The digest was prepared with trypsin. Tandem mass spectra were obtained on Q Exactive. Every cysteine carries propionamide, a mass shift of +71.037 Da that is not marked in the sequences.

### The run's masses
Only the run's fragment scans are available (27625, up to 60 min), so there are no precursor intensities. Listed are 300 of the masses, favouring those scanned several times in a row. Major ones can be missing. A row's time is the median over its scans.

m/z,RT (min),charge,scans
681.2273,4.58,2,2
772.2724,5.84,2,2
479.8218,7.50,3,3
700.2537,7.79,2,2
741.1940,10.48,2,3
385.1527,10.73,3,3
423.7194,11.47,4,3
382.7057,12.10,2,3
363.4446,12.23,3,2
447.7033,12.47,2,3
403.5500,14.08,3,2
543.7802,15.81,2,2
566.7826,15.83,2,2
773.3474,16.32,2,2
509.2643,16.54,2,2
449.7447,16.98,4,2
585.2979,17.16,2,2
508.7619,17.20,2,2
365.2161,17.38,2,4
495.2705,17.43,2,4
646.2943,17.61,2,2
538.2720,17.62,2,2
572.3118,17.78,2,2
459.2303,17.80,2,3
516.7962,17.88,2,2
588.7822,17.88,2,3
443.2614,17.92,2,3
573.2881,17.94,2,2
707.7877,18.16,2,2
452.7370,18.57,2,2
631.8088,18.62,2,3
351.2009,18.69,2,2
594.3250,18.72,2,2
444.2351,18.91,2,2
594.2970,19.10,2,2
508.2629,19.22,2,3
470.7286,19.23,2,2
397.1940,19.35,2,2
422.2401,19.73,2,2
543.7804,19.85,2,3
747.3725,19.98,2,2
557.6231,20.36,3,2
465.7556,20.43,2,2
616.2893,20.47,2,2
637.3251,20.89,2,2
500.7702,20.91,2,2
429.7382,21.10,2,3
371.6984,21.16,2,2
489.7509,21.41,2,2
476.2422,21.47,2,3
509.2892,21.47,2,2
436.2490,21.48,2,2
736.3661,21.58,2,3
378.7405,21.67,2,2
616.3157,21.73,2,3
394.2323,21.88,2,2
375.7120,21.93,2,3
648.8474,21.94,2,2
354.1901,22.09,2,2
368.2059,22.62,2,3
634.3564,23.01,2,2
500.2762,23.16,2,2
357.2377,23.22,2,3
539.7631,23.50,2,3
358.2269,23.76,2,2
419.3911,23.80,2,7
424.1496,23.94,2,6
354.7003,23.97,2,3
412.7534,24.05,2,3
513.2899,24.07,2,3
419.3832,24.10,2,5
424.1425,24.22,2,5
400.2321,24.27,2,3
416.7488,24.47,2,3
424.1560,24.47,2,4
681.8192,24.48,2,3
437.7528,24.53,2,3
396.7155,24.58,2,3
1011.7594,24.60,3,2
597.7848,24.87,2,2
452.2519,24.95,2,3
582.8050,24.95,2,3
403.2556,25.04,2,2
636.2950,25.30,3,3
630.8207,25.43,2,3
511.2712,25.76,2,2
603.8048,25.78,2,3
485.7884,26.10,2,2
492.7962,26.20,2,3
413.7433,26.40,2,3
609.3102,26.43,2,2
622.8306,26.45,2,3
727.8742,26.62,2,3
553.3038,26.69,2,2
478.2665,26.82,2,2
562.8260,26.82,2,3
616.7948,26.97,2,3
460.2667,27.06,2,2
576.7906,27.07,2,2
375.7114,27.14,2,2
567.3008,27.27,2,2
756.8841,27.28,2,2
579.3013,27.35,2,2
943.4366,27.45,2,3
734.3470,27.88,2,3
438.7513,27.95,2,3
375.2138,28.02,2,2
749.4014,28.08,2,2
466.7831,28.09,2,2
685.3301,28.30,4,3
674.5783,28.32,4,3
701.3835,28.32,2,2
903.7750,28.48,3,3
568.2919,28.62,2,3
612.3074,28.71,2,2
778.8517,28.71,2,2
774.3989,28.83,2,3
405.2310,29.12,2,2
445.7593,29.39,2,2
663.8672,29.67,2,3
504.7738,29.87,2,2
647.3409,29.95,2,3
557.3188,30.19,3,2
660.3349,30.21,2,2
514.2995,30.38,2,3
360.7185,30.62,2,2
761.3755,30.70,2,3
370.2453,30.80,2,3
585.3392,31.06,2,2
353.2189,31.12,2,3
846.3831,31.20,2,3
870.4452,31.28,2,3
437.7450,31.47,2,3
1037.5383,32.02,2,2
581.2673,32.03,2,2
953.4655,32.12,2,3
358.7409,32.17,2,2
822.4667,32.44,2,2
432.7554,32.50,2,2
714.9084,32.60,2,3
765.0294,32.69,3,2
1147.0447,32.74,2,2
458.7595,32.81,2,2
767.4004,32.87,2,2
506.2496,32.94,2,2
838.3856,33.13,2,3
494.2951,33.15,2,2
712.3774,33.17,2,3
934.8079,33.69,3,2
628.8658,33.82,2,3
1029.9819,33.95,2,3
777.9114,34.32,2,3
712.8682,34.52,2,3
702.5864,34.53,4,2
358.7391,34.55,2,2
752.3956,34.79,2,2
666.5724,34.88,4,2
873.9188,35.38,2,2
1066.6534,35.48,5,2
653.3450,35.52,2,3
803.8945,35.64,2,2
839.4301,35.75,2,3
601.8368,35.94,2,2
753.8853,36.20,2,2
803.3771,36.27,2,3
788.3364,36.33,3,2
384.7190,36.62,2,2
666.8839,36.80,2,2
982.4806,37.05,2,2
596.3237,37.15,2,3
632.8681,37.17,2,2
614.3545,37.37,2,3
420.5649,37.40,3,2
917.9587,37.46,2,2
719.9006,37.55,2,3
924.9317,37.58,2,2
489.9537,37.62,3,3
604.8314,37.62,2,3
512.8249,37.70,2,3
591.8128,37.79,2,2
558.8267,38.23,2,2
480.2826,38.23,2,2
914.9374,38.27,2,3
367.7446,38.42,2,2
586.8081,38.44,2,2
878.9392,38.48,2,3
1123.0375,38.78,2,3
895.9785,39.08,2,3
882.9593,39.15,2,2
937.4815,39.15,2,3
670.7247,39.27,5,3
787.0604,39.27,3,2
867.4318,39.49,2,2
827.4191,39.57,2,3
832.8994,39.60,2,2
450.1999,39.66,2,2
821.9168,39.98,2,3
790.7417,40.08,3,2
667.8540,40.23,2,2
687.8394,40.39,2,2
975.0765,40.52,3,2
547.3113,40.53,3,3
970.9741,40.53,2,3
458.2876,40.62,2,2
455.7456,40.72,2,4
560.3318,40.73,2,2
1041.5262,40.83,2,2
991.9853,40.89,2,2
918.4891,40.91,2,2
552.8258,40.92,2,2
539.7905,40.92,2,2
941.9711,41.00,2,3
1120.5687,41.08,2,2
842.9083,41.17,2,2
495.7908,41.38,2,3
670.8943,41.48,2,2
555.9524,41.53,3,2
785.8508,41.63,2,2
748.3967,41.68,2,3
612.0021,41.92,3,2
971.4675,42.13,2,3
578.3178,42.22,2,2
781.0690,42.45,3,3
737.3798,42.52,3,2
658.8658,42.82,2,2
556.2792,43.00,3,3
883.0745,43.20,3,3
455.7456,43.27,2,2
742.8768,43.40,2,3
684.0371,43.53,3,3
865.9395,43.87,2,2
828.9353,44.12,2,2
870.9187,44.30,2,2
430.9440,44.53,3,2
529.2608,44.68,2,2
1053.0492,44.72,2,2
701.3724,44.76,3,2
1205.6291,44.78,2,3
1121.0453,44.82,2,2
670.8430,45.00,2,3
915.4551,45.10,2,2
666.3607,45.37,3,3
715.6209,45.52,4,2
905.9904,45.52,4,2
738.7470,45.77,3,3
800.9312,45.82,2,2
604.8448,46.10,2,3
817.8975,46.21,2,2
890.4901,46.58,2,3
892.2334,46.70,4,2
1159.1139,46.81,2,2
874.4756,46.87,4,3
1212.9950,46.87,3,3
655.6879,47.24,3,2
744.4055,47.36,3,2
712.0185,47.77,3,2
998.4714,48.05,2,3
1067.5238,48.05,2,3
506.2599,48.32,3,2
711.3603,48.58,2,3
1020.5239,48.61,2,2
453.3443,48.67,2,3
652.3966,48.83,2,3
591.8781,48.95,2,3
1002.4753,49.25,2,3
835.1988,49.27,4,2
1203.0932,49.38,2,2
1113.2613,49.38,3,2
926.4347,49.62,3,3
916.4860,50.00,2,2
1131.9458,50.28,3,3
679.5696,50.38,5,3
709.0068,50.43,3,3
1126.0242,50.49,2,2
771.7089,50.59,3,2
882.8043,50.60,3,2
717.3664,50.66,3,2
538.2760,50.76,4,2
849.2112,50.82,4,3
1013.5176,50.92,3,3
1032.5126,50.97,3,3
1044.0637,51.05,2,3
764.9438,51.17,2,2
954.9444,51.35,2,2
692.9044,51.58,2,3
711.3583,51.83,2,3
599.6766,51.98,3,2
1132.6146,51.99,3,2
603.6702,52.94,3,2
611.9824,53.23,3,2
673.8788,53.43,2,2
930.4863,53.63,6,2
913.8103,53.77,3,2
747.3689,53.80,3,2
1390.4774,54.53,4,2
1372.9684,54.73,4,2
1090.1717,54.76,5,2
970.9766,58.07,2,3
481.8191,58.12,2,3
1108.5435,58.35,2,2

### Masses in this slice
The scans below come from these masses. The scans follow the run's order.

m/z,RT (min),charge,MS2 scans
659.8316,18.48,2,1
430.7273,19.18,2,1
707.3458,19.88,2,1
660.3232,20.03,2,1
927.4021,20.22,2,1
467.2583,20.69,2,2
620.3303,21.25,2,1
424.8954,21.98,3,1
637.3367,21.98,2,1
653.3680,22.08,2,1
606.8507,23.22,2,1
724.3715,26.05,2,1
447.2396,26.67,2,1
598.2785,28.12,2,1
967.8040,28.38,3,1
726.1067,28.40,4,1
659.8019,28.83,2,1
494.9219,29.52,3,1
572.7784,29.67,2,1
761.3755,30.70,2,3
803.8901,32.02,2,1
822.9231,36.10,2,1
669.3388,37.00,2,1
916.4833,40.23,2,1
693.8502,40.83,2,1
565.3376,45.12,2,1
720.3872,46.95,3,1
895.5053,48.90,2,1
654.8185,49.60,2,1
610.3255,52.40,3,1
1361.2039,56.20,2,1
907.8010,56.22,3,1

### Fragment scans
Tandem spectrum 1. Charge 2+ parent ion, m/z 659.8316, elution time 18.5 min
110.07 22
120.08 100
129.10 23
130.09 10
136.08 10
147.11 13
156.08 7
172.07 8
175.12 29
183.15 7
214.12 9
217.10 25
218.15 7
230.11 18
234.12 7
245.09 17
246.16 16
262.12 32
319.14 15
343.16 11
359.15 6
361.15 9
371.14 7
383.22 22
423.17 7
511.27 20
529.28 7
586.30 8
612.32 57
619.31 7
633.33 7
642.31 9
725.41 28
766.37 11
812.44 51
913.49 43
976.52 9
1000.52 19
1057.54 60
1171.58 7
What it could be:
  FNGSTSLTQHAR (0.99)
Peak labels:
110.07 22 immonium H
120.08 100 immonium F
129.10 23 none
130.09 10 none
136.08 10 none
147.11 13 none
156.08 7 none
172.07 8 int(NG)
175.12 29 y1
183.15 7 none
214.12 9 none
217.10 25 none
218.15 7 none
230.11 18 int(TQ)
234.12 7 a2
245.09 17 b2-NH3
246.16 16 y2
262.12 32 b2
319.14 15 b3
343.16 11 none
359.15 6 none
361.15 9 none
371.14 7 none
383.22 22 y3
423.17 7 none
511.27 20 y4
529.28 7 y10++
586.30 8 y11++
612.32 57 y5
619.31 7 none
633.33 7 none
642.31 9 none
725.41 28 y6
766.37 11 none
812.44 51 y7
913.49 43 y8
976.52 9 none
1000.52 19 y9
1057.54 60 y10
1171.58 7 y11

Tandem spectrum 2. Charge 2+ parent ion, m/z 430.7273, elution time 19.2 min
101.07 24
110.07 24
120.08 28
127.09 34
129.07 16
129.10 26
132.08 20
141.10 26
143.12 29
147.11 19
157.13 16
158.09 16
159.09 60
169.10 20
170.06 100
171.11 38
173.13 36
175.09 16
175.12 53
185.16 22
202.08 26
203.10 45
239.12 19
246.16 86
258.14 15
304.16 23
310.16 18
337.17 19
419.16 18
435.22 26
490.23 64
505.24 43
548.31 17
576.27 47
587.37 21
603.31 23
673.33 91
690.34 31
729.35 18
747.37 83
What it could be:
  LGSLGEER (0.99)
Peak labels:
101.07 24 none
110.07 24 none
120.08 28 none
127.09 34 none
129.07 16 none
129.10 26 none
132.08 20 none
141.10 26 none
143.12 29 a2
147.11 19 none
157.13 16 none
158.09 16 y1-NH3
159.09 60 none
169.10 20 none
170.06 100 none
171.11 38 b2
173.13 36 none
175.09 16 none
175.12 53 y1
185.16 22 none
202.08 26 none
203.10 45 none
239.12 19 none
246.16 86 none
258.14 15 b3
304.16 23 y2
310.16 18 none
337.17 19 none
419.16 18 none
435.22 26 none
490.23 64 y4
505.24 43 none
548.31 17 none
576.27 47 none
587.37 21 none
603.31 23 y5
673.33 91 none
690.34 31 y6
729.35 18 y7-H2O
747.37 83 y7

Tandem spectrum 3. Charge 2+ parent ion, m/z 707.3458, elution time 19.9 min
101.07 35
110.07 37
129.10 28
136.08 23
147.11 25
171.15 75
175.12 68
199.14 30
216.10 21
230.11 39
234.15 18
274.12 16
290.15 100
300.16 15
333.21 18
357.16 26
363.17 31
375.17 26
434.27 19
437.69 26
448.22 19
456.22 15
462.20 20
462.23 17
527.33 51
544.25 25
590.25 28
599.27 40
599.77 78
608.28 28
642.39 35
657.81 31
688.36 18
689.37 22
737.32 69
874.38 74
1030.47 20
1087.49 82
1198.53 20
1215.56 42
What it could be:
  VVQGGVHFQGDDR (0.99)
Peak labels:
101.07 35 immonium Q
110.07 37 immonium H
129.10 28 none
136.08 23 none
147.11 25 none
171.15 75 a2
175.12 68 y1
199.14 30 b2
216.10 21 none
230.11 39 none
234.15 18 none
274.12 16 none
290.15 100 y2
300.16 15 none
333.21 18 none
357.16 26 none
363.17 31 none
375.17 26 none
434.27 19 none
437.69 26 y7++
448.22 19 none
456.22 15 none
462.20 20 none
462.23 17 none
527.33 51 none
544.25 25 y10++
590.25 28 y5
599.27 40 y11-H2O++
599.77 78 y11-NH3++
608.28 28 y11++
642.39 35 none
657.81 31 y12++
688.36 18 none
689.37 22 none
737.32 69 y6
874.38 74 y7
1030.47 20 y9
1087.49 82 y10
1198.53 20 y11-NH3
1215.56 42 y11

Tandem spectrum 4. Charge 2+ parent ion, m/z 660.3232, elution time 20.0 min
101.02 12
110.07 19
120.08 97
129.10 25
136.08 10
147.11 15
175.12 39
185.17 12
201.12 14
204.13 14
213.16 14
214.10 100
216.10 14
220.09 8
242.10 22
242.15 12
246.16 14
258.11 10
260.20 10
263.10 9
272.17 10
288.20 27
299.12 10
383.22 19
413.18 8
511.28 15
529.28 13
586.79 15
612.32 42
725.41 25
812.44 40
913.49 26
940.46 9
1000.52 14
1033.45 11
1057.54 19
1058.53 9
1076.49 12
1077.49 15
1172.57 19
Against scan 1, this peptide measures about 0.98 Da heavier. Recurring here: that scan's y4, y5, y6, y7, y8, y9, y10 and y10++. Shifted by that mass, divided by the ion's charge: scan 1's b2 to 263.10, y11 to 1172.57, y11++ to 586.79.
What it could be:
  FN(deam)GSTSLTQHAR (0.99)
Peak labels:
101.02 12 none
110.07 19 immonium H
120.08 97 immonium F
129.10 25 none
136.08 10 none
147.11 15 none
175.12 39 y1
185.17 12 none
201.12 14 int(SL)
204.13 14 none
213.16 14 none
214.10 100 none
216.10 14 none
220.09 8 none
242.10 22 none
242.15 12 none
246.16 14 y2
258.11 10 none
260.20 10 none
263.10 9 b2
272.17 10 none
288.20 27 none
299.12 10 none
383.22 19 y3
413.18 8 none
511.28 15 y4
529.28 13 y10++
586.79 15 y11++
612.32 42 y5
725.41 25 y6
812.44 40 y7
913.49 26 y8
940.46 9 none
1000.52 14 y9
1033.45 11 none
1057.54 19 y10
1058.53 9 none
1076.49 12 none
1077.49 15 none
1172.57 19 y11

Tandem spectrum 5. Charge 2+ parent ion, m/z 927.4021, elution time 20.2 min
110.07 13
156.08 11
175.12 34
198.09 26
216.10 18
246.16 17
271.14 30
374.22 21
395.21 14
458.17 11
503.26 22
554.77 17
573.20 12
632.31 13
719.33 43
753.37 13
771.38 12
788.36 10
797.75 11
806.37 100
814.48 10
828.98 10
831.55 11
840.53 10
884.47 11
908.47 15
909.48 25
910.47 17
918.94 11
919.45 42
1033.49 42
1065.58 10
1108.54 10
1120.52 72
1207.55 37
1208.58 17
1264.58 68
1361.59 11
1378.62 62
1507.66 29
What it could be:
  GTGMENGSSNLSSEEQAR (0.99)
Peak labels:
110.07 13 none
156.08 11 none
175.12 34 y1
198.09 26 b3-H2O
216.10 18 b3
246.16 17 y2
271.14 30 none
374.22 21 y3
395.21 14 none
458.17 11 b5-H2O
503.26 22 y4
554.77 17 none
573.20 12 b6-NH3
632.31 13 none
719.33 43 y6
753.37 13 none
771.38 12 none
788.36 10 y7-H2O
797.75 11 none
806.37 100 y7
814.48 10 none
828.98 10 none
831.55 11 none
840.53 10 none
884.47 11 none
908.47 15 none
909.48 25 none
910.47 17 none
918.94 11 none
919.45 42 y8
1033.49 42 y9
1065.58 10 none
1108.54 10 none
1120.52 72 y10
1207.55 37 y11
1208.58 17 none
1264.58 68 y12
1361.59 11 y13-NH3
1378.62 62 y13
1507.66 29 y14

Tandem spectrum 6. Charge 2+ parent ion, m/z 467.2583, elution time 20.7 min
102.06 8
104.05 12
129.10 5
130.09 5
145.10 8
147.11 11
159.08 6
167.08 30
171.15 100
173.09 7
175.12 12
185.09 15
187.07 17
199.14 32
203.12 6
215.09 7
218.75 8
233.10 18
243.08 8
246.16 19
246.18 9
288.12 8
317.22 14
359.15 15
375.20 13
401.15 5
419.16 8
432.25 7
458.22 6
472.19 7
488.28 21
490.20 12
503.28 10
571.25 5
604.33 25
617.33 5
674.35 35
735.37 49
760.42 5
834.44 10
What it could be:
  VVMTADAVK (0.99)
Peak labels:
102.06 8 none
104.05 12 immonium M
129.10 5 y1-H2O
130.09 5 y1-NH3
145.10 8 int(TA-CO)
147.11 11 y1
159.08 6 int(AD-CO)
167.08 30 none
171.15 100 a2
173.09 7 int(TA)
175.12 12 none
185.09 15 none
187.07 17 int(AD)
199.14 32 b2
203.12 6 none
215.09 7 int(MT-H2O)
218.75 8 none
233.10 18 int(MT)
243.08 8 none
246.16 19 none
246.18 9 y2
288.12 8 int(TAD)
317.22 14 y3
359.15 15 int(TADA)
375.20 13 none
401.15 5 none
419.16 8 int(MTAD)
432.25 7 y4
458.22 6 none
472.19 7 none
488.28 21 none
490.20 12 none
503.28 10 y5
571.25 5 none
604.33 25 y6
617.33 5 none
674.35 35 none
735.37 49 y7
760.42 5 none
834.44 10 y8

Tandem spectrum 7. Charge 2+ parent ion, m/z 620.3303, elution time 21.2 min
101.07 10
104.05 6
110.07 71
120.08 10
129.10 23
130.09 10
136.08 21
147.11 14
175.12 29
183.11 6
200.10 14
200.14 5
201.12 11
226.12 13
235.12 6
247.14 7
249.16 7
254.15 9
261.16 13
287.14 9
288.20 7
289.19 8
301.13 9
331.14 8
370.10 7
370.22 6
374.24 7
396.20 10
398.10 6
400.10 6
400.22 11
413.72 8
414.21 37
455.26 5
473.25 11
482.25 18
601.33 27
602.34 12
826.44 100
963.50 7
What it could be:
  IYHPQPLTDR (0.90)
Peak labels:
101.07 10 immonium Q
104.05 6 none
110.07 71 immonium H
120.08 10 none
129.10 23 none
130.09 10 none
136.08 21 immonium Y
147.11 14 none
175.12 29 y1
183.11 6 none
200.10 14 none
200.14 5 none
201.12 11 none
226.12 13 int(PQ)
235.12 6 int(HP)
247.14 7 none
249.16 7 a2
254.15 9 none
261.16 13 none
287.14 9 none
288.20 7 none
289.19 8 none
301.13 9 int(YH)
331.14 8 none
370.10 7 none
370.22 6 none
374.24 7 none
396.20 10 b3-H2O
398.10 6 none
400.10 6 none
400.22 11 none
413.72 8 y7++
414.21 37 b3
455.26 5 none
473.25 11 y8-H2O++
482.25 18 y8++
601.33 27 y5
602.34 12 none
826.44 100 y7
963.50 7 y8

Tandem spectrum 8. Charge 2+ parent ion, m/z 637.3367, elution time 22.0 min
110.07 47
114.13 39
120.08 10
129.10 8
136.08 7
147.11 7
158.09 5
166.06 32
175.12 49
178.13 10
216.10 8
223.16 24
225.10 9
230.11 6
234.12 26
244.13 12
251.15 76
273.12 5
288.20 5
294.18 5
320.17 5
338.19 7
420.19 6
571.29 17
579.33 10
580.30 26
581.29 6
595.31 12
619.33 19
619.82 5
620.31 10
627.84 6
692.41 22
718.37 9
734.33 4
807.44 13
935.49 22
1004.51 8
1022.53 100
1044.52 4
What it could be:
  LHSQDIAYVAR selected as M+1 (0.90)
Peak labels:
110.07 47 immonium H
114.13 39 none
120.08 10 none
129.10 8 none
136.08 7 immonium Y
147.11 7 none
158.09 5 y1-NH3
166.06 32 none
175.12 49 y1
178.13 10 none
216.10 8 int(SQ)
223.16 24 a2
225.10 9 int(HS)
230.11 6 none
234.12 26 none
244.13 12 none
251.15 76 b2
273.12 5 none
288.20 5 none
294.18 5 none
320.17 5 b3-H2O
338.19 7 b3
420.19 6 none
571.29 17 y10-H2O++
579.33 10 y5
580.30 26 y10++
581.29 6 none
595.31 12 none
619.33 19 none
619.82 5 none
620.31 10 none
627.84 6 prec-H2O++
692.41 22 y6
718.37 9 none
734.33 4 none
807.44 13 y7
935.49 22 y8
1004.51 8 y9-H2O
1022.53 100 y9
1044.52 4 none

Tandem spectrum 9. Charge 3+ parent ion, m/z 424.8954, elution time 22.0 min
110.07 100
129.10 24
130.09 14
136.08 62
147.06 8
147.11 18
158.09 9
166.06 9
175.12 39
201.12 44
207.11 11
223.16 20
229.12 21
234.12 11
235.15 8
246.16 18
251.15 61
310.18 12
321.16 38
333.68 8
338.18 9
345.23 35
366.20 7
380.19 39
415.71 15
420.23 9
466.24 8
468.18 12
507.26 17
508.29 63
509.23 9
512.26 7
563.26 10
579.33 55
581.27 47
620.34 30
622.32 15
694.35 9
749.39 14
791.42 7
What it could be:
  LHSQDIAYVAR (0.99)
Peak labels:
110.07 100 immonium H
129.10 24 none
130.09 14 none
136.08 62 immonium Y
147.06 8 none
147.11 18 none
158.09 9 y1-NH3
166.06 9 none
175.12 39 y1
201.12 44 int(DI-CO)
207.11 11 none
223.16 20 a2
229.12 21 int(DI)
234.12 11 none
235.15 8 none
246.16 18 y2
251.15 61 b2
310.18 12 none
321.16 38 none
333.68 8 none
338.18 9 b3
345.23 35 y3
366.20 7 none
380.19 39 none
415.71 15 none
420.23 9 none
466.24 8 b4
468.18 12 int(HSQD)
507.26 17 none
508.29 63 y4
509.23 9 none
512.26 7 none
563.26 10 b5-H2O
579.33 55 y5
581.27 47 b5
620.34 30 none
622.32 15 none
694.35 9 b6
749.39 14 none
791.42 7 none
Probable co-eluting peptide: HLEELHAMYK (3+, m/z 424.21): y1 147.11, y2 310.18, b3 380.19, b4 509.23, y4 512.26, b5 622.32

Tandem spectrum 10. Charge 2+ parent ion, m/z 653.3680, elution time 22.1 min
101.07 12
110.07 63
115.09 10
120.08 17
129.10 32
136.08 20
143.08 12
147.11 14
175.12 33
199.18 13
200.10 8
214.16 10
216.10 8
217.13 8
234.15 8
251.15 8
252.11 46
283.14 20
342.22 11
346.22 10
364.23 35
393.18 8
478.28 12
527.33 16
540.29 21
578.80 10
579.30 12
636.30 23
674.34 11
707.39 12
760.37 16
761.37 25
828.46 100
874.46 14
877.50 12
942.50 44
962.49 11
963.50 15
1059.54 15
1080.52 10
What it could be:
  LLHNPASVEVAR (0.90)
Peak labels:
101.07 12 none
110.07 63 immonium H
115.09 10 none
120.08 17 none
129.10 32 none
136.08 20 none
143.08 12 none
147.11 14 none
175.12 33 y1
199.18 13 a2
200.10 8 none
214.16 10 none
216.10 8 none
217.13 8 none
234.15 8 none
251.15 8 int(LH)
252.11 46 int(HN)
283.14 20 int(NPA)
342.22 11 none
346.22 10 b3-H2O
364.23 35 b3
393.18 8 none
478.28 12 b4
527.33 16 none
540.29 21 y10++
578.80 10 none
579.30 12 none
636.30 23 none
674.34 11 none
707.39 12 none
760.37 16 none
761.37 25 none
828.46 100 y8
874.46 14 none
877.50 12 none
942.50 44 y9
962.49 11 none
963.50 15 none
1059.54 15 none
1080.52 10 none

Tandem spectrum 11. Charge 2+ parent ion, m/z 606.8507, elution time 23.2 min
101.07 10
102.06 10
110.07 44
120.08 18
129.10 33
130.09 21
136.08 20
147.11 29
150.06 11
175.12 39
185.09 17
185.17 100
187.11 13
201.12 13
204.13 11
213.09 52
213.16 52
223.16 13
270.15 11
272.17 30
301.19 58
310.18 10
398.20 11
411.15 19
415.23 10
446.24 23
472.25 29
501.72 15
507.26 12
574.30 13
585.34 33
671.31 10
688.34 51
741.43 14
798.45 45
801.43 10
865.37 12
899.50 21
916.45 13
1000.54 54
What it could be:
  IVTTGGVIGNPGK (0.99)
Peak labels:
101.07 10 none
102.06 10 none
110.07 44 none
120.08 18 none
129.10 33 y1-H2O
130.09 21 y1-NH3
136.08 20 none
147.11 29 y1
150.06 11 none
175.12 39 none
185.09 17 none
185.17 100 a2
187.11 13 y2-NH3
201.12 13 int(VT)
204.13 11 y2
213.09 52 none
213.16 52 b2
223.16 13 none
270.15 11 none
272.17 30 none
301.19 58 y3
310.18 10 none
398.20 11 y4-NH3
411.15 19 none
415.23 10 y4
446.24 23 none
472.25 29 y5
501.72 15 none
507.26 12 none
574.30 13 none
585.34 33 y6
671.31 10 none
688.34 51 none
741.43 14 y8
798.45 45 y9
801.43 10 none
865.37 12 none
899.50 21 y10
916.45 13 none
1000.54 54 y11

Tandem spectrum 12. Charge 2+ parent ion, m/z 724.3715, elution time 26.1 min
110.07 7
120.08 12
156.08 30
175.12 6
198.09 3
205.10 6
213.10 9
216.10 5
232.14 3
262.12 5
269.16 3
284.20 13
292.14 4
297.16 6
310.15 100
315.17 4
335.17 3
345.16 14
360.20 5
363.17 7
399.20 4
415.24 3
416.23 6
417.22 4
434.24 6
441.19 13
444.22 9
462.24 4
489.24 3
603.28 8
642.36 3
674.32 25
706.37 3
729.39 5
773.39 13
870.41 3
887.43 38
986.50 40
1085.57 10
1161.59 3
What it could be:
  FGGTVVNVANEQGR (0.99)
Peak labels:
110.07 7 none
120.08 12 immonium F
156.08 30 none
175.12 6 y1
198.09 3 int(GGT-H2O)
205.10 6 b2
213.10 9 none
216.10 5 int(GGT)
232.14 3 y2
262.12 5 b3
269.16 3 none
284.20 13 none
292.14 4 none
297.16 6 none
310.15 100 none
315.17 4 int(GGTV)
335.17 3 a4
345.16 14 b4-H2O
360.20 5 y3
363.17 7 b4
399.20 4 none
415.24 3 none
416.23 6 none
417.22 4 none
434.24 6 a5
441.19 13 none
444.22 9 y8++
462.24 4 b5
489.24 3 y4
603.28 8 y5
642.36 3 none
674.32 25 y6
706.37 3 none
729.39 5 none
773.39 13 y7
870.41 3 y8-NH3
887.43 38 y8
986.50 40 y9
1085.57 10 y10
1161.59 3 none

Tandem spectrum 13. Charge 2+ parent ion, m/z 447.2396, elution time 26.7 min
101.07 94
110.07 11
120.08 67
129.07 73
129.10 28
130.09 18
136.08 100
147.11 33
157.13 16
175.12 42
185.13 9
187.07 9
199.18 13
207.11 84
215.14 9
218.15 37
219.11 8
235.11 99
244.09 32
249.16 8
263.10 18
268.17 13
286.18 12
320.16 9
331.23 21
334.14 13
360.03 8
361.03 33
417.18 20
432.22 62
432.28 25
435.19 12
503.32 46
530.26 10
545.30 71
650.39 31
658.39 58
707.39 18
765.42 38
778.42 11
What it could be:
  GADFATLAK (0.99)
Peak labels:
101.07 94 a2
110.07 11 none
120.08 67 immonium F
129.07 73 b2
129.10 28 y1-H2O
130.09 18 y1-NH3
136.08 100 none
147.11 33 y1
157.13 16 none
175.12 42 none
185.13 9 none
187.07 9 none
199.18 13 none
207.11 84 none
215.14 9 none
218.15 37 y2
219.11 8 none
235.11 99 none
244.09 32 b3
249.16 8 none
263.10 18 none
268.17 13 int(ATL-H2O)
286.18 12 int(ATL)
320.16 9 int(FAT)
331.23 21 y3
334.14 13 int(ADF)
360.03 8 none
361.03 33 none
417.18 20 none
432.22 62 none
432.28 25 y4
435.19 12 int(DFAT)
503.32 46 y5
530.26 10 none
545.30 71 none
650.39 31 y6
658.39 58 none
707.39 18 none
765.42 38 y7
778.42 11 none

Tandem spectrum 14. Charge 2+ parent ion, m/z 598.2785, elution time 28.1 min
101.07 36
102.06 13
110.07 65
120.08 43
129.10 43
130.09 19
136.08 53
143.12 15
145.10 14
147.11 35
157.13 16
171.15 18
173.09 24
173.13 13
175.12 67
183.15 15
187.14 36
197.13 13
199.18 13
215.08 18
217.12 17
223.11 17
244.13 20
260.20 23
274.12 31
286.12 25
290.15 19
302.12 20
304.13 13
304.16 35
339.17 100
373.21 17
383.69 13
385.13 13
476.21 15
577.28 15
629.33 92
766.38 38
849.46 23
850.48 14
What it could be:
  DWQHPLEDR (0.98)
Peak labels:
101.07 36 immonium Q
102.06 13 immonium E
110.07 65 immonium H
120.08 43 none
129.10 43 none
130.09 19 none
136.08 53 none
143.12 15 none
145.10 14 none
147.11 35 none
157.13 16 none
171.15 18 none
173.09 24 none
173.13 13 none
175.12 67 y1
183.15 15 none
187.14 36 none
197.13 13 none
199.18 13 none
215.08 18 none
217.12 17 none
223.11 17 none
244.13 20 none
260.20 23 none
274.12 31 a2
286.12 25 none
290.15 19 y2
302.12 20 b2
304.13 13 none
304.16 35 none
339.17 100 none
373.21 17 none
383.69 13 y6++
385.13 13 none
476.21 15 none
577.28 15 none
629.33 92 y5
766.38 38 y6
849.46 23 none
850.48 14 none

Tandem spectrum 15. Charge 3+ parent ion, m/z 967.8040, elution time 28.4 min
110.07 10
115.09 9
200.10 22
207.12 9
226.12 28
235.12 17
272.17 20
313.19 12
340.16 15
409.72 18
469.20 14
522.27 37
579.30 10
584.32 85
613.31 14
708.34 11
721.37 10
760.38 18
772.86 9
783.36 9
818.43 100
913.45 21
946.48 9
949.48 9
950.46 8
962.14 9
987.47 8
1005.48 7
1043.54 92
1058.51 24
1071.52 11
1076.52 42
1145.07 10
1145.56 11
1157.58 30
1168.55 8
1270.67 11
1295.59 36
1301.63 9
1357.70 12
What it could be:
  LTFNHFGSTAPQNESLNPQPHPTNPR (0.99)
Peak labels:
110.07 10 immonium H
115.09 9 none
200.10 22 none
207.12 9 int(PH-CO)
226.12 28 int(PQ)
235.12 17 int(PH)
272.17 20 y2
313.19 12 none
340.16 15 int(PQN)
409.72 18 y7++
469.20 14 int(PQNE)
522.27 37 y9++
579.30 10 y10++
584.32 85 y5
613.31 14 b5
708.34 11 b13++
721.37 10 y6
760.38 18 b6
772.86 9 b14++
783.36 9 none
818.43 100 y7
913.45 21 y16++
946.48 9 y8
949.48 9 none
950.46 8 none
962.14 9 prec-NH3+++
987.47 8 b9-H2O
1005.48 7 b9
1043.54 92 y9
1058.51 24 b10-H2O
1071.52 11 y20++
1076.52 42 b10
1145.07 10 none
1145.56 11 none
1157.58 30 y10
1168.55 8 none
1270.67 11 y11
1295.59 36 none
1301.63 9 b12
1357.70 12 y12

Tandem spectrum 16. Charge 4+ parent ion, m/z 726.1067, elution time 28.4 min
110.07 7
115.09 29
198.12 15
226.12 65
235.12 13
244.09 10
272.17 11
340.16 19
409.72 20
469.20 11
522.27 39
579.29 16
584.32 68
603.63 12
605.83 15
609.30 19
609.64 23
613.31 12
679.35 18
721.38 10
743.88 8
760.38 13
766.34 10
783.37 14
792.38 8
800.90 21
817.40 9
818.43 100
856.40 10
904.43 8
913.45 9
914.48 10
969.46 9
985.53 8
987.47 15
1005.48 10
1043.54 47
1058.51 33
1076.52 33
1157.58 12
The same neutral mass as scan 15, in a different charge state and at about the same time. Shared peaks include scan 15's y6, y7, y7++, y9, y9++, y10, y10++ and y16++.
What it could be:
  LTFNHFGSTAPQNESLNPQPHPTNPR (0.99)
Peak labels:
110.07 7 immonium H
115.09 29 none
198.12 15 int(PQ-CO)
226.12 65 int(PQ)
235.12 13 int(PH)
244.09 10 int(NE)
272.17 11 y2
340.16 19 int(PQN)
409.72 20 y7++
469.20 11 int(PQNE)
522.27 39 y9++
579.29 16 y10++
584.32 68 y5
603.63 12 none
605.83 15 none
609.30 19 y16+++
609.64 23 y16+++ M+1
613.31 12 b5
679.35 18 y12++
721.38 10 y6
743.88 8 y13++
760.38 13 b6
766.34 10 none
783.37 14 none
792.38 8 y14-NH3++
800.90 21 y14++
817.40 9 b7
818.43 100 y7
856.40 10 y15-NH3++
904.43 8 b8
913.45 9 y16++
914.48 10 none
969.46 9 b18-H2O++
985.53 8 none
987.47 15 b9-H2O
1005.48 10 b9
1043.54 47 y9
1058.51 33 b10-H2O
1076.52 33 b10
1157.58 12 y10

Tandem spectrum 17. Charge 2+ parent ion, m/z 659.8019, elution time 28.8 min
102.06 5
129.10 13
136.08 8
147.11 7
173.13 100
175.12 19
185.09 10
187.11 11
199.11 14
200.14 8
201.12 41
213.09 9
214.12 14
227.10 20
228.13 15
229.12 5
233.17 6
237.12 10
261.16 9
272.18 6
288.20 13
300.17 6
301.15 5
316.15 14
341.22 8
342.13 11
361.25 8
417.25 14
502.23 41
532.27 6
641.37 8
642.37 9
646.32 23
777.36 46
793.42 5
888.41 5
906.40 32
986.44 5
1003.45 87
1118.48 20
What it could be:
  SLDPEMNDELR (0.99)
Peak labels:
102.06 5 immonium E
129.10 13 none
136.08 8 none
147.11 7 none
173.13 100 a2
175.12 19 y1
185.09 10 int(DP-CO)
187.11 11 none
199.11 14 int(PE-CO)
200.14 8 none
201.12 41 b2
213.09 9 int(DP)
214.12 14 none
227.10 20 int(PE)
228.13 15 none
229.12 5 int(LD)
233.17 6 none
237.12 10 none
261.16 9 none
272.18 6 none
288.20 13 y2
300.17 6 none
301.15 5 none
316.15 14 b3
341.22 8 none
342.13 11 int(DPE)
361.25 8 none
417.25 14 y3
502.23 41 y8++
532.27 6 y4
641.37 8 none
642.37 9 none
646.32 23 y5
777.36 46 y6
793.42 5 none
888.41 5 none
906.40 32 y7
986.44 5 none
1003.45 87 y8
1118.48 20 y9

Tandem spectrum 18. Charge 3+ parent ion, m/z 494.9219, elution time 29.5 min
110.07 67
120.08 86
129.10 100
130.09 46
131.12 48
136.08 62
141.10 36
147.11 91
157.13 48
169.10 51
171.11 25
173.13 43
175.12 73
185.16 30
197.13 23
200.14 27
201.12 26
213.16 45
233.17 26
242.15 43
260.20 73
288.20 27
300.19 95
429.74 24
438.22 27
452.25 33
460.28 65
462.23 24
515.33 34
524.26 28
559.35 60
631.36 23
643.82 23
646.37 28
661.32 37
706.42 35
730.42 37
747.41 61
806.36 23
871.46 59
What it could be:
  VPGTEQPLHYWR (0.90)
Peak labels:
110.07 67 immonium H
120.08 86 none
129.10 100 none
130.09 46 none
131.12 48 none
136.08 62 immonium Y
141.10 36 none
147.11 91 none
157.13 48 none
169.10 51 none
171.11 25 none
173.13 43 none
175.12 73 y1
185.16 30 none
197.13 23 b2
200.14 27 none
201.12 26 none
213.16 45 none
233.17 26 none
242.15 43 none
260.20 73 none
288.20 27 none
300.19 95 none
429.74 24 none
438.22 27 none
452.25 33 none
460.28 65 none
462.23 24 none
515.33 34 none
524.26 28 y3
559.35 60 none
631.36 23 none
643.82 23 y10++
646.37 28 none
661.32 37 y4
706.42 35 none
730.42 37 none
747.41 61 none
806.36 23 none
871.46 59 y6

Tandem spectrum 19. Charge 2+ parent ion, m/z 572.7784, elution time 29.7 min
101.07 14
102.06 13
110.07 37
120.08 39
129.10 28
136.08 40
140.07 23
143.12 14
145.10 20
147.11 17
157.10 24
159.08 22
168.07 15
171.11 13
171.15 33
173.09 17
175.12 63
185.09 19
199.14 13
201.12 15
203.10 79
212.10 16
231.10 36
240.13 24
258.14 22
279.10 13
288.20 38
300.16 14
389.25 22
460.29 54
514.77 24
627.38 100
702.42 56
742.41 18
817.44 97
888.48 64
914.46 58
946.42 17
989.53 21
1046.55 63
What it could be:
  TEGDDPLELR (0.99)
Peak labels:
101.07 14 none
102.06 13 immonium E
110.07 37 none
120.08 39 none
129.10 28 none
136.08 40 none
140.07 23 none
143.12 14 none
145.10 20 none
147.11 17 none
157.10 24 none
159.08 22 none
168.07 15 none
171.11 13 none
171.15 33 none
173.09 17 none
175.12 63 y1
185.09 19 none
199.14 13 none
201.12 15 none
203.10 79 a2
212.10 16 none
231.10 36 b2
240.13 24 none
258.14 22 none
279.10 13 none
288.20 38 y2
300.16 14 none
389.25 22 none
460.29 54 none
514.77 24 none
627.38 100 y5
702.42 56 none
742.41 18 y6
817.44 97 none
888.48 64 none
914.46 58 y8
946.42 17 none
989.53 21 none
1046.55 63 none
Probable co-eluting peptide: VGTADELATLR (2+, m/z 573.31): b2 157.10, b3 258.14, y3 389.25, y4 460.29, y6 702.42, y7 817.44, y8 888.48, y9 989.53, y10 1046.55

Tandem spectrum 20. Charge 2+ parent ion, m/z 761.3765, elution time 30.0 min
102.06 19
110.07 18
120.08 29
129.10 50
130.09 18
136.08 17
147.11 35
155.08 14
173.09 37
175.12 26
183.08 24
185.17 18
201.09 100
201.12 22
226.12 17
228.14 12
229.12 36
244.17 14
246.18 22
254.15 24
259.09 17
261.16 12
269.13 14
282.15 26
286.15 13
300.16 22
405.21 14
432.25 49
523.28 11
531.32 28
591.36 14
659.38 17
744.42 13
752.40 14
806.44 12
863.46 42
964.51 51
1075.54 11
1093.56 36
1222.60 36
What it could be:
  EAVEETGFQVGEVK (0.99)
Peak labels:
102.06 19 a1
110.07 18 none
120.08 29 immonium F
129.10 50 y1-H2O
130.09 18 y1-NH3
136.08 17 none
147.11 35 y1
155.08 14 none
173.09 37 a2
175.12 26 none
183.08 24 b2-H2O
185.17 18 none
201.09 100 b2
201.12 22 none
226.12 17 none
228.14 12 int(QV)
229.12 36 int(VE)
244.17 14 none
246.18 22 y2
254.15 24 none
259.09 17 int(EE)
261.16 12 none
269.13 14 none
282.15 26 b3-H2O
286.15 13 none
300.16 22 b3
405.21 14 none
432.25 49 y4
523.28 11 none
531.32 28 y5
591.36 14 none
659.38 17 y6
744.42 13 none
752.40 14 none
806.44 12 y7
863.46 42 y8
964.51 51 y9
1075.54 11 y10-H2O
1093.56 36 y10
1222.60 36 y11

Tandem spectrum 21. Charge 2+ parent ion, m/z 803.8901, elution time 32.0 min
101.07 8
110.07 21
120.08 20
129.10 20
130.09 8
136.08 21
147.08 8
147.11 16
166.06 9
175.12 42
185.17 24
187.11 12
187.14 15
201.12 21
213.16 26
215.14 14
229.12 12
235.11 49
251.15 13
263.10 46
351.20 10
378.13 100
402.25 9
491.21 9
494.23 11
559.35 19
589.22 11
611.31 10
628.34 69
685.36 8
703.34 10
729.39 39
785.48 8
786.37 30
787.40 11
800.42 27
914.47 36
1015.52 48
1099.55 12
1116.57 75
What it could be:
  DFDITTNATPEQVR (0.99)
Peak labels:
101.07 8 immonium Q
110.07 21 none
120.08 20 immonium F
129.10 20 none
130.09 8 none
136.08 21 none
147.08 8 none
147.11 16 none
166.06 9 none
175.12 42 y1
185.17 24 none
187.11 12 none
187.14 15 int(IT-CO)
201.12 21 int(DI-CO)
213.16 26 none
215.14 14 int(IT)
229.12 12 int(DI)
235.11 49 a2
251.15 13 none
263.10 46 b2
351.20 10 none
378.13 100 b3
402.25 9 y3
491.21 9 b4
494.23 11 none
559.35 19 none
589.22 11 none
611.31 10 y5-NH3
628.34 69 y5
685.36 8 none
703.34 10 none
729.39 39 y6
785.48 8 none
786.37 30 none
787.40 11 none
800.42 27 none
914.47 36 y8
1015.52 48 y9
1099.55 12 y10-NH3
1116.57 75 y10

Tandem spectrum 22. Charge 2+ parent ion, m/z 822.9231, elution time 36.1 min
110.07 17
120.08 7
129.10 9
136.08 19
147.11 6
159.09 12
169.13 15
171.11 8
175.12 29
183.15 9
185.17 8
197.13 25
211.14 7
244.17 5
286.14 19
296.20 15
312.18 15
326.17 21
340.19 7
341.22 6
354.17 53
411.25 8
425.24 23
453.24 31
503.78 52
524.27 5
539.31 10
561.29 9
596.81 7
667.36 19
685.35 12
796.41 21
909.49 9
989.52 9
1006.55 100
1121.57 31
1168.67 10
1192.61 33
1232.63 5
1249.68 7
What it could be:
  (pyro)-QEIVADPLEQQVHR (0.99)
Peak labels:
110.07 17 immonium H
120.08 7 none
129.10 9 none
136.08 19 none
147.11 6 none
159.09 12 none
169.13 15 none
171.11 8 int(VA)
175.12 29 y1
183.15 9 int(PL-CO)
185.17 8 none
197.13 25 none
211.14 7 int(PL)
244.17 5 none
286.14 19 int(VAD)
296.20 15 none
312.18 15 y2
326.17 21 a3
340.19 7 int(PLE)
341.22 6 none
354.17 53 b3
411.25 8 y3
425.24 23 a4
453.24 31 b4
503.78 52 y8++
524.27 5 b5
539.31 10 y4
561.29 9 y9++
596.81 7 y10++
667.36 19 y5
685.35 12 none
796.41 21 y6
909.49 9 y7
989.52 9 y8-NH3
1006.55 100 y8
1121.57 31 y9
1168.67 10 none
1192.61 33 y10
1232.63 5 none
1249.68 7 none

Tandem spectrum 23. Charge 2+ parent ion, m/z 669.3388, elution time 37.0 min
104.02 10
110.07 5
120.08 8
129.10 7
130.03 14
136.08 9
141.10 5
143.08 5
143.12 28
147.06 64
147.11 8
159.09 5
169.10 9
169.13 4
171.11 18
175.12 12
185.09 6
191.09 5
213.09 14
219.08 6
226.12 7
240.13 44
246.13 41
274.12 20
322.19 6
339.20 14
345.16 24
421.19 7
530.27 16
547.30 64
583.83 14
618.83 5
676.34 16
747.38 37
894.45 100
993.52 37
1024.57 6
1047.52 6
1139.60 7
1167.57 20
What it could be:
  AVCVFAEPQFR (0.99)
Peak labels:
104.02 10 none
110.07 5 none
120.08 8 immonium F
129.10 7 none
130.03 14 none
136.08 9 none
141.10 5 none
143.08 5 none
143.12 28 a2
147.06 64 none
147.11 8 none
159.09 5 none
169.10 9 none
169.13 4 none
171.11 18 b2
175.12 12 y1
185.09 6 none
191.09 5 none
213.09 14 none
219.08 6 none
226.12 7 int(PQ)
240.13 44 none
246.13 41 int(VC-CO)
274.12 20 int(VC)
322.19 6 y2
339.20 14 none
345.16 24 b3
421.19 7 int(CVF)
530.27 16 y4-NH3
547.30 64 y4
583.83 14 none
618.83 5 none
676.34 16 y5
747.38 37 y6
894.45 100 y7
993.52 37 y8
1024.57 6 none
1047.52 6 none
1139.60 7 none
1167.57 20 y9

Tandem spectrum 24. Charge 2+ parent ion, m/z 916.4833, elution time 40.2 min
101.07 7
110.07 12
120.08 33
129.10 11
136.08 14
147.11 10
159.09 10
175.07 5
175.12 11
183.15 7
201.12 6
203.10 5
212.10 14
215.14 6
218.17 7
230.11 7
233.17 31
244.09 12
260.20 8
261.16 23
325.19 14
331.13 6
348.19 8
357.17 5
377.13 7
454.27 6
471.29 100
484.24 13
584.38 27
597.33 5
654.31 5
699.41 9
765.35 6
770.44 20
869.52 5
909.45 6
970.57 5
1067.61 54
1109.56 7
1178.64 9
What it could be:
  LFSSSDQPTVADIPNLK (0.90)
Peak labels:
101.07 7 immonium Q
110.07 12 none
120.08 33 immonium F
129.10 11 y1-H2O
136.08 14 none
147.11 10 y1
159.09 10 none
175.07 5 int(SS)
175.12 11 none
183.15 7 none
201.12 6 int(TV)
203.10 5 none
212.10 14 int(PN)
215.14 6 none
218.17 7 none
230.11 7 none
233.17 31 a2
244.09 12 int(DQ)
260.20 8 y2
261.16 23 b2
325.19 14 int(IPN)
331.13 6 int(SDQ)
348.19 8 b3
357.17 5 none
377.13 7 int(SSSD)
454.27 6 y4-NH3
471.29 100 y4
484.24 13 int(PTVAD)
584.38 27 y5
597.33 5 int(PTVADI)
654.31 5 none
699.41 9 y6
765.35 6 b7
770.44 20 y7
869.52 5 y8
909.45 6 none
970.57 5 y9
1067.61 54 y10
1109.56 7 none
1178.64 9 y11-NH3

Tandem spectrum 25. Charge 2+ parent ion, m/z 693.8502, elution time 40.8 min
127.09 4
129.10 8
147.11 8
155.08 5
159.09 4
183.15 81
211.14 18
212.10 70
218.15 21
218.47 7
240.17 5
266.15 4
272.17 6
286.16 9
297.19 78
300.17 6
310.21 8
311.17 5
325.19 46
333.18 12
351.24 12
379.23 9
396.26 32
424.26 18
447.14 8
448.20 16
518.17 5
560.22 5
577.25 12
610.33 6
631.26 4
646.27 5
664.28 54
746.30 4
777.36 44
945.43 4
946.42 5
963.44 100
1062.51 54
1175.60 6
What it could be:
  GGPIVWLSEDDAK (0.99)
Peak labels:
127.09 4 int(GP-CO)
129.10 8 y1-H2O
147.11 8 y1
155.08 5 int(GP)
159.09 4 immonium W
183.15 81 int(PI-CO)
211.14 18 int(PI)
212.10 70 b3
218.15 21 y2
218.47 7 none
240.17 5 none
266.15 4 none
272.17 6 int(WL-CO)
286.16 9 int(VW)
297.19 78 a4
300.17 6 int(WL)
310.21 8 int(PIV)
311.17 5 none
325.19 46 b4
333.18 12 y3
351.24 12 none
379.23 9 none
396.26 32 a5
424.26 18 b5
447.14 8 int(SEDD)
448.20 16 y4
518.17 5 none
560.22 5 y5-NH3
577.25 12 y5
610.33 6 b6
631.26 4 none
646.27 5 y6-H2O
664.28 54 y6
746.30 4 none
777.36 44 y7
945.43 4 y8-H2O
946.42 5 y8-NH3
963.44 100 y8
1062.51 54 y9
1175.60 6 y10

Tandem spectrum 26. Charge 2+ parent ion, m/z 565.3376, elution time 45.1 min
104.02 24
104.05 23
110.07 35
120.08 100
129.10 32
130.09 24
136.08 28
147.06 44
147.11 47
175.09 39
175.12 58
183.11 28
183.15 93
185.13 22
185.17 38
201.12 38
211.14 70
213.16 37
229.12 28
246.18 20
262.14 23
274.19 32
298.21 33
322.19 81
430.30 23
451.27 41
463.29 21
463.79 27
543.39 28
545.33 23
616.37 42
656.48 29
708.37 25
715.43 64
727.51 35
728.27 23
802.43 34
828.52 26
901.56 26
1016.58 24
What it could be:
  LDCAILALVK (0.99)
Peak labels:
104.02 24 none
104.05 23 none
110.07 35 none
120.08 100 none
129.10 32 y1-H2O
130.09 24 y1-NH3
136.08 28 none
147.06 44 none
147.11 47 y1
175.09 39 none
175.12 58 none
183.11 28 none
183.15 93 none
185.13 22 none
185.17 38 none
201.12 38 a2
211.14 70 none
213.16 37 none
229.12 28 b2
246.18 20 y2
262.14 23 none
274.19 32 none
298.21 33 int(AIL)
322.19 81 none
430.30 23 y4
451.27 41 none
463.29 21 none
463.79 27 none
543.39 28 y5
545.33 23 none
616.37 42 none
656.48 29 y6
708.37 25 none
715.43 64 none
727.51 35 y7
728.27 23 none
802.43 34 none
828.52 26 none
901.56 26 y8
1016.58 24 y9
Probable co-eluting peptide: MAPLVAGLLDK (2+, m/z 564.33): y2 262.14, y5 545.33, y6 616.37, y7 715.43, y8 828.52

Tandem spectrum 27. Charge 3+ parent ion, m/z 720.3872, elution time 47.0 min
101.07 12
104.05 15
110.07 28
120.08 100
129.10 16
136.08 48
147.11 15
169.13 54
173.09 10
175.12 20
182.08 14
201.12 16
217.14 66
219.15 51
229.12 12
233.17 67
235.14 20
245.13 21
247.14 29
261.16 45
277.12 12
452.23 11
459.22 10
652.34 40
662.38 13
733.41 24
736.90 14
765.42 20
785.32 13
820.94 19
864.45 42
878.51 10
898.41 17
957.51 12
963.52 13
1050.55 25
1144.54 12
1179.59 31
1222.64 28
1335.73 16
What it could be:
  IMTATPAHLSEQLISLYNR selected as M+1 (0.99)
Peak labels:
101.07 12 immonium Q
104.05 15 immonium M
110.07 28 immonium H
120.08 100 none
129.10 16 none
136.08 48 immonium Y
147.11 15 none
169.13 54 none
173.09 10 none
175.12 20 y1
182.08 14 none
201.12 16 none
217.14 66 a2
219.15 51 none
229.12 12 none
233.17 67 none
235.14 20 none
245.13 21 b2
247.14 29 none
261.16 45 none
277.12 12 none
452.23 11 y3
459.22 10 none
652.34 40 y5
662.38 13 none
733.41 24 none
736.90 14 y12++
765.42 20 y6
785.32 13 none
820.94 19 y14++
864.45 42 none
878.51 10 y7
898.41 17 none
957.51 12 y17++
963.52 13 none
1050.55 25 none
1144.54 12 none
1179.59 31 none
1222.64 28 y10
1335.73 16 y11

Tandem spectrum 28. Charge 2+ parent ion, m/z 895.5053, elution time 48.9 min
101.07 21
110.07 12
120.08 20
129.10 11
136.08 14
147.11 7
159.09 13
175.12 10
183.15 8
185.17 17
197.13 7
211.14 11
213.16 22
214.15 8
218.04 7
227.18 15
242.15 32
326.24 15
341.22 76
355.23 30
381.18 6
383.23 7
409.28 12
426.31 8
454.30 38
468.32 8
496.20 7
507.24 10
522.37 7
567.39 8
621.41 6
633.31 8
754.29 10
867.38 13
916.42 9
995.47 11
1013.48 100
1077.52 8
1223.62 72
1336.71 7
What it could be:
  VIQLLPLPPADDEELK (0.99)
Peak labels:
101.07 21 immonium Q
110.07 12 none
120.08 20 none
129.10 11 y1-H2O
136.08 14 none
147.11 7 y1
159.09 13 none
175.12 10 none
183.15 8 int(LP-CO)
185.17 17 a2
197.13 7 none
211.14 11 int(LP)
213.16 22 b2
214.15 8 int(IQ-CO)
218.04 7 none
227.18 15 int(LL)
242.15 32 int(IQ)
326.24 15 none
341.22 76 b3
355.23 30 int(IQL)
381.18 6 int(PPAD)
383.23 7 none
409.28 12 none
426.31 8 a4
454.30 38 b4
468.32 8 int(IQLL)
496.20 7 int(PPADD)
507.24 10 y9++
522.37 7 none
567.39 8 b5
621.41 6 none
633.31 8 y5
754.29 10 none
867.38 13 none
916.42 9 y8
995.47 11 y9-H2O
1013.48 100 y9
1077.52 8 none
1223.62 72 y11
1336.71 7 y12

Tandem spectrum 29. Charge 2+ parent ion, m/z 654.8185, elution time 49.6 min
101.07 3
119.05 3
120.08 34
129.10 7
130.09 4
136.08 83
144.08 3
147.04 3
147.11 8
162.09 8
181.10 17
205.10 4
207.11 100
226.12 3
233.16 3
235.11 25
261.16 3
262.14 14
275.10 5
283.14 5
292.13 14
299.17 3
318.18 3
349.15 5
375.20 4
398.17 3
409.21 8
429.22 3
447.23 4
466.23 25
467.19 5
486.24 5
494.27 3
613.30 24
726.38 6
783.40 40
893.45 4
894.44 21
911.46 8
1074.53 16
What it could be:
  SFYQGLFGFDK (0.99)
Peak labels:
101.07 3 immonium Q
119.05 3 none
120.08 34 immonium F
129.10 7 y1-H2O
130.09 4 y1-NH3
136.08 83 immonium Y
144.08 3 none
147.04 3 none
147.11 8 y1
162.09 8 none
181.10 17 none
205.10 4 int(FG)
207.11 100 a2
226.12 3 none
233.16 3 int(LF-CO)
235.11 25 b2
261.16 3 int(LF)
262.14 14 y2
275.10 5 none
283.14 5 none
292.13 14 int(YQ)
299.17 3 int(QGL)
318.18 3 int(GLF)
349.15 5 int(YQG)
375.20 4 int(GLFG)
398.17 3 none
409.21 8 y3
429.22 3 none
447.23 4 y8-H2O++
466.23 25 y4
467.19 5 int(FGFD)
486.24 5 none
494.27 3 none
613.30 24 y5
726.38 6 y6
783.40 40 y7
893.45 4 y8-H2O
894.44 21 y8-NH3
911.46 8 y8
1074.53 16 y9

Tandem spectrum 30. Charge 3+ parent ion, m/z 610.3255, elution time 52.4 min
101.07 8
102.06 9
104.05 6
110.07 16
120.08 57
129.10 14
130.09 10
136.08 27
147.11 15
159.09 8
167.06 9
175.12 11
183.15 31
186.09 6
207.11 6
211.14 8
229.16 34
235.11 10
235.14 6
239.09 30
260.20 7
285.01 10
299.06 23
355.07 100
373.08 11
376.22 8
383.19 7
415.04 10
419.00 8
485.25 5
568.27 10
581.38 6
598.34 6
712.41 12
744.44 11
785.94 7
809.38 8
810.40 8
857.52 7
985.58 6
What it could be:
  PLGDGQFEQLYHALLK (0.99)
Peak labels:
101.07 8 immonium Q
102.06 9 immonium E
104.05 6 none
110.07 16 immonium H
120.08 57 immonium F
129.10 14 y1-H2O
130.09 10 y1-NH3
136.08 27 immonium Y
147.11 15 y1
159.09 8 none
167.06 9 none
175.12 11 none
183.15 31 a2
186.09 6 none
207.11 6 none
211.14 8 b2
229.16 34 none
235.11 10 none
235.14 6 none
239.09 30 none
260.20 7 y2
285.01 10 none
299.06 23 none
355.07 100 none
373.08 11 none
376.22 8 none
383.19 7 b4
415.04 10 none
419.00 8 none
485.25 5 int(LYHA)
568.27 10 b6
581.38 6 y5
598.34 6 none
712.41 12 none
744.44 11 y6
785.94 7 none
809.38 8 none
810.40 8 none
857.52 7 y7
985.58 6 y8

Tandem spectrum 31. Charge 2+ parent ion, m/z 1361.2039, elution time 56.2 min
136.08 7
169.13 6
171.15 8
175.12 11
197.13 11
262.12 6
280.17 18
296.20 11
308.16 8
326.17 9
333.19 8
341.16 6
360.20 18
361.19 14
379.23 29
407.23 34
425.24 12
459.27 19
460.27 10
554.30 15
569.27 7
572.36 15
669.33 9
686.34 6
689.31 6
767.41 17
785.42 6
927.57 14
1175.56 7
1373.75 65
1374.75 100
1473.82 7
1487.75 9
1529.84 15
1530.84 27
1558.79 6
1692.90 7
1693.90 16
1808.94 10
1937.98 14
What it could be:
  EPVVFNVEDYGVPAYDELIIVANR (0.90)
Peak labels:
136.08 7 immonium Y
169.13 6 int(PV-CO)
171.15 8 none
175.12 11 y1
197.13 11 int(PV)
262.12 6 int(FN)
280.17 18 none
296.20 11 int(PVV)
308.16 8 b3-H2O
326.17 9 b3
333.19 8 none
341.16 6 none
360.20 18 y3
361.19 14 int(VFN)
379.23 29 none
407.23 34 b4-H2O
425.24 12 b4
459.27 19 y4
460.27 10 none
554.30 15 b5-H2O
569.27 7 none
572.36 15 none
669.33 9 b6-NH3
686.34 6 none
689.31 6 int(PAYDEL)
767.41 17 b7-H2O
785.42 6 b7
927.57 14 y8
1175.56 7 none
1373.75 65 y12
1374.75 100 y12 M+1
1473.82 7 none
1487.75 9 none
1529.84 15 y14
1530.84 27 y14 M+1
1558.79 6 none
1692.90 7 y15
1693.90 16 none
1808.94 10 none
1937.98 14 none

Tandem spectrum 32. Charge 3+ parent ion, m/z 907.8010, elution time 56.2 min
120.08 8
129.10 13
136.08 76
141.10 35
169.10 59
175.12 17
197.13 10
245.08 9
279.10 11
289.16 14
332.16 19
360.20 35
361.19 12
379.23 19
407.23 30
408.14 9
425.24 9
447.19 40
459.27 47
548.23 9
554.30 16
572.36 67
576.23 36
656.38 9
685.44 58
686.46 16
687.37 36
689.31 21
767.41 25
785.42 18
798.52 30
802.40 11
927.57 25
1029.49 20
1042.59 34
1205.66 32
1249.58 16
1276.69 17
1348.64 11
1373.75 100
Same neutral mass as scan 31, in a different charge state and at about the same time. The peaks in common include scan 31's b4, b7, y1, y3, y4, y8 and y12.
What it could be:
  EPVVFNVEDYGVPAYDELIIVANR (0.99)
Peak labels:
120.08 8 immonium F
129.10 13 none
136.08 76 immonium Y
141.10 35 int(PA-CO)
169.10 59 int(PA)
175.12 17 y1
197.13 10 int(PV)
245.08 9 int(ED)
279.10 11 int(DY)
289.16 14 y2
332.16 19 int(PAY)
360.20 35 y3
361.19 12 int(VFN)
379.23 19 none
407.23 30 b4-H2O
408.14 9 int(EDY)
425.24 9 b4
447.19 40 int(PAYD)
459.27 47 y4
548.23 9 none
554.30 16 b5-H2O
572.36 67 y5
576.23 36 int(PAYDE)
656.38 9 int(PVVFNV)
685.44 58 y6
686.46 16 none
687.37 36 y12++
689.31 21 int(PAYDEL)
767.41 25 b7-H2O
785.42 18 b7
798.52 30 y7
802.40 11 none
927.57 25 y8
1029.49 20 b9
1042.59 34 y9
1205.66 32 y10
1249.58 16 b11
1276.69 17 y11
1348.64 11 b12
1373.75 100 y12

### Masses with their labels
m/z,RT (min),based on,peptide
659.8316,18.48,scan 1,FNGSTSLTQHAR
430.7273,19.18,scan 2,LGSLGEER
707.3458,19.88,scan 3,VVQGGVHFQGDDR
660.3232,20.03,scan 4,FN(deam)GSTSLTQHAR
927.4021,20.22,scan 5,GTGMENGSSNLSSEEQAR
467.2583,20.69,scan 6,VVMTADAVK
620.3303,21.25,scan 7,IYHPQPLTDR
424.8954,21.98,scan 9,LHSQDIAYVAR
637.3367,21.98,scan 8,LHSQDIAYVAR selected as M+1
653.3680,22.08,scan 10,LLHNPASVEVAR
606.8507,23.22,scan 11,IVTTGGVIGNPGK
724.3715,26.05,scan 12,FGGTVVNVANEQGR
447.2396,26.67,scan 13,GADFATLAK
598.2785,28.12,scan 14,DWQHPLEDR
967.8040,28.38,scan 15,LTFNHFGSTAPQNESLNPQPHPTNPR
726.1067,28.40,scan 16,LTFNHFGSTAPQNESLNPQPHPTNPR
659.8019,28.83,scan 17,SLDPEMNDELR
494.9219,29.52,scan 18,VPGTEQPLHYWR
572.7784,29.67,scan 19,TEGDDPLELR
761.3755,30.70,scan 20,EAVEETGFQVGEVK
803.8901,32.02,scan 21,DFDITTNATPEQVR
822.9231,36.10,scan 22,(pyro)-QEIVADPLEQQVHR
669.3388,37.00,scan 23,AVCVFAEPQFR
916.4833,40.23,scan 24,LFSSSDQPTVADIPNLK
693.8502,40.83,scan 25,GGPIVWLSEDDAK
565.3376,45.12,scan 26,LDCAILALVK
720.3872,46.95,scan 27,IMTATPAHLSEQLISLYNR selected as M+1
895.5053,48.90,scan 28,VIQLLPLPPADDEELK
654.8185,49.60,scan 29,SFYQGLFGFDK
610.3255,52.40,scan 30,PLGDGQFEQLYHALLK
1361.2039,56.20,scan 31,EPVVFNVEDYGVPAYDELIIVANR
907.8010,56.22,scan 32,EPVVFNVEDYGVPAYDELIIVANR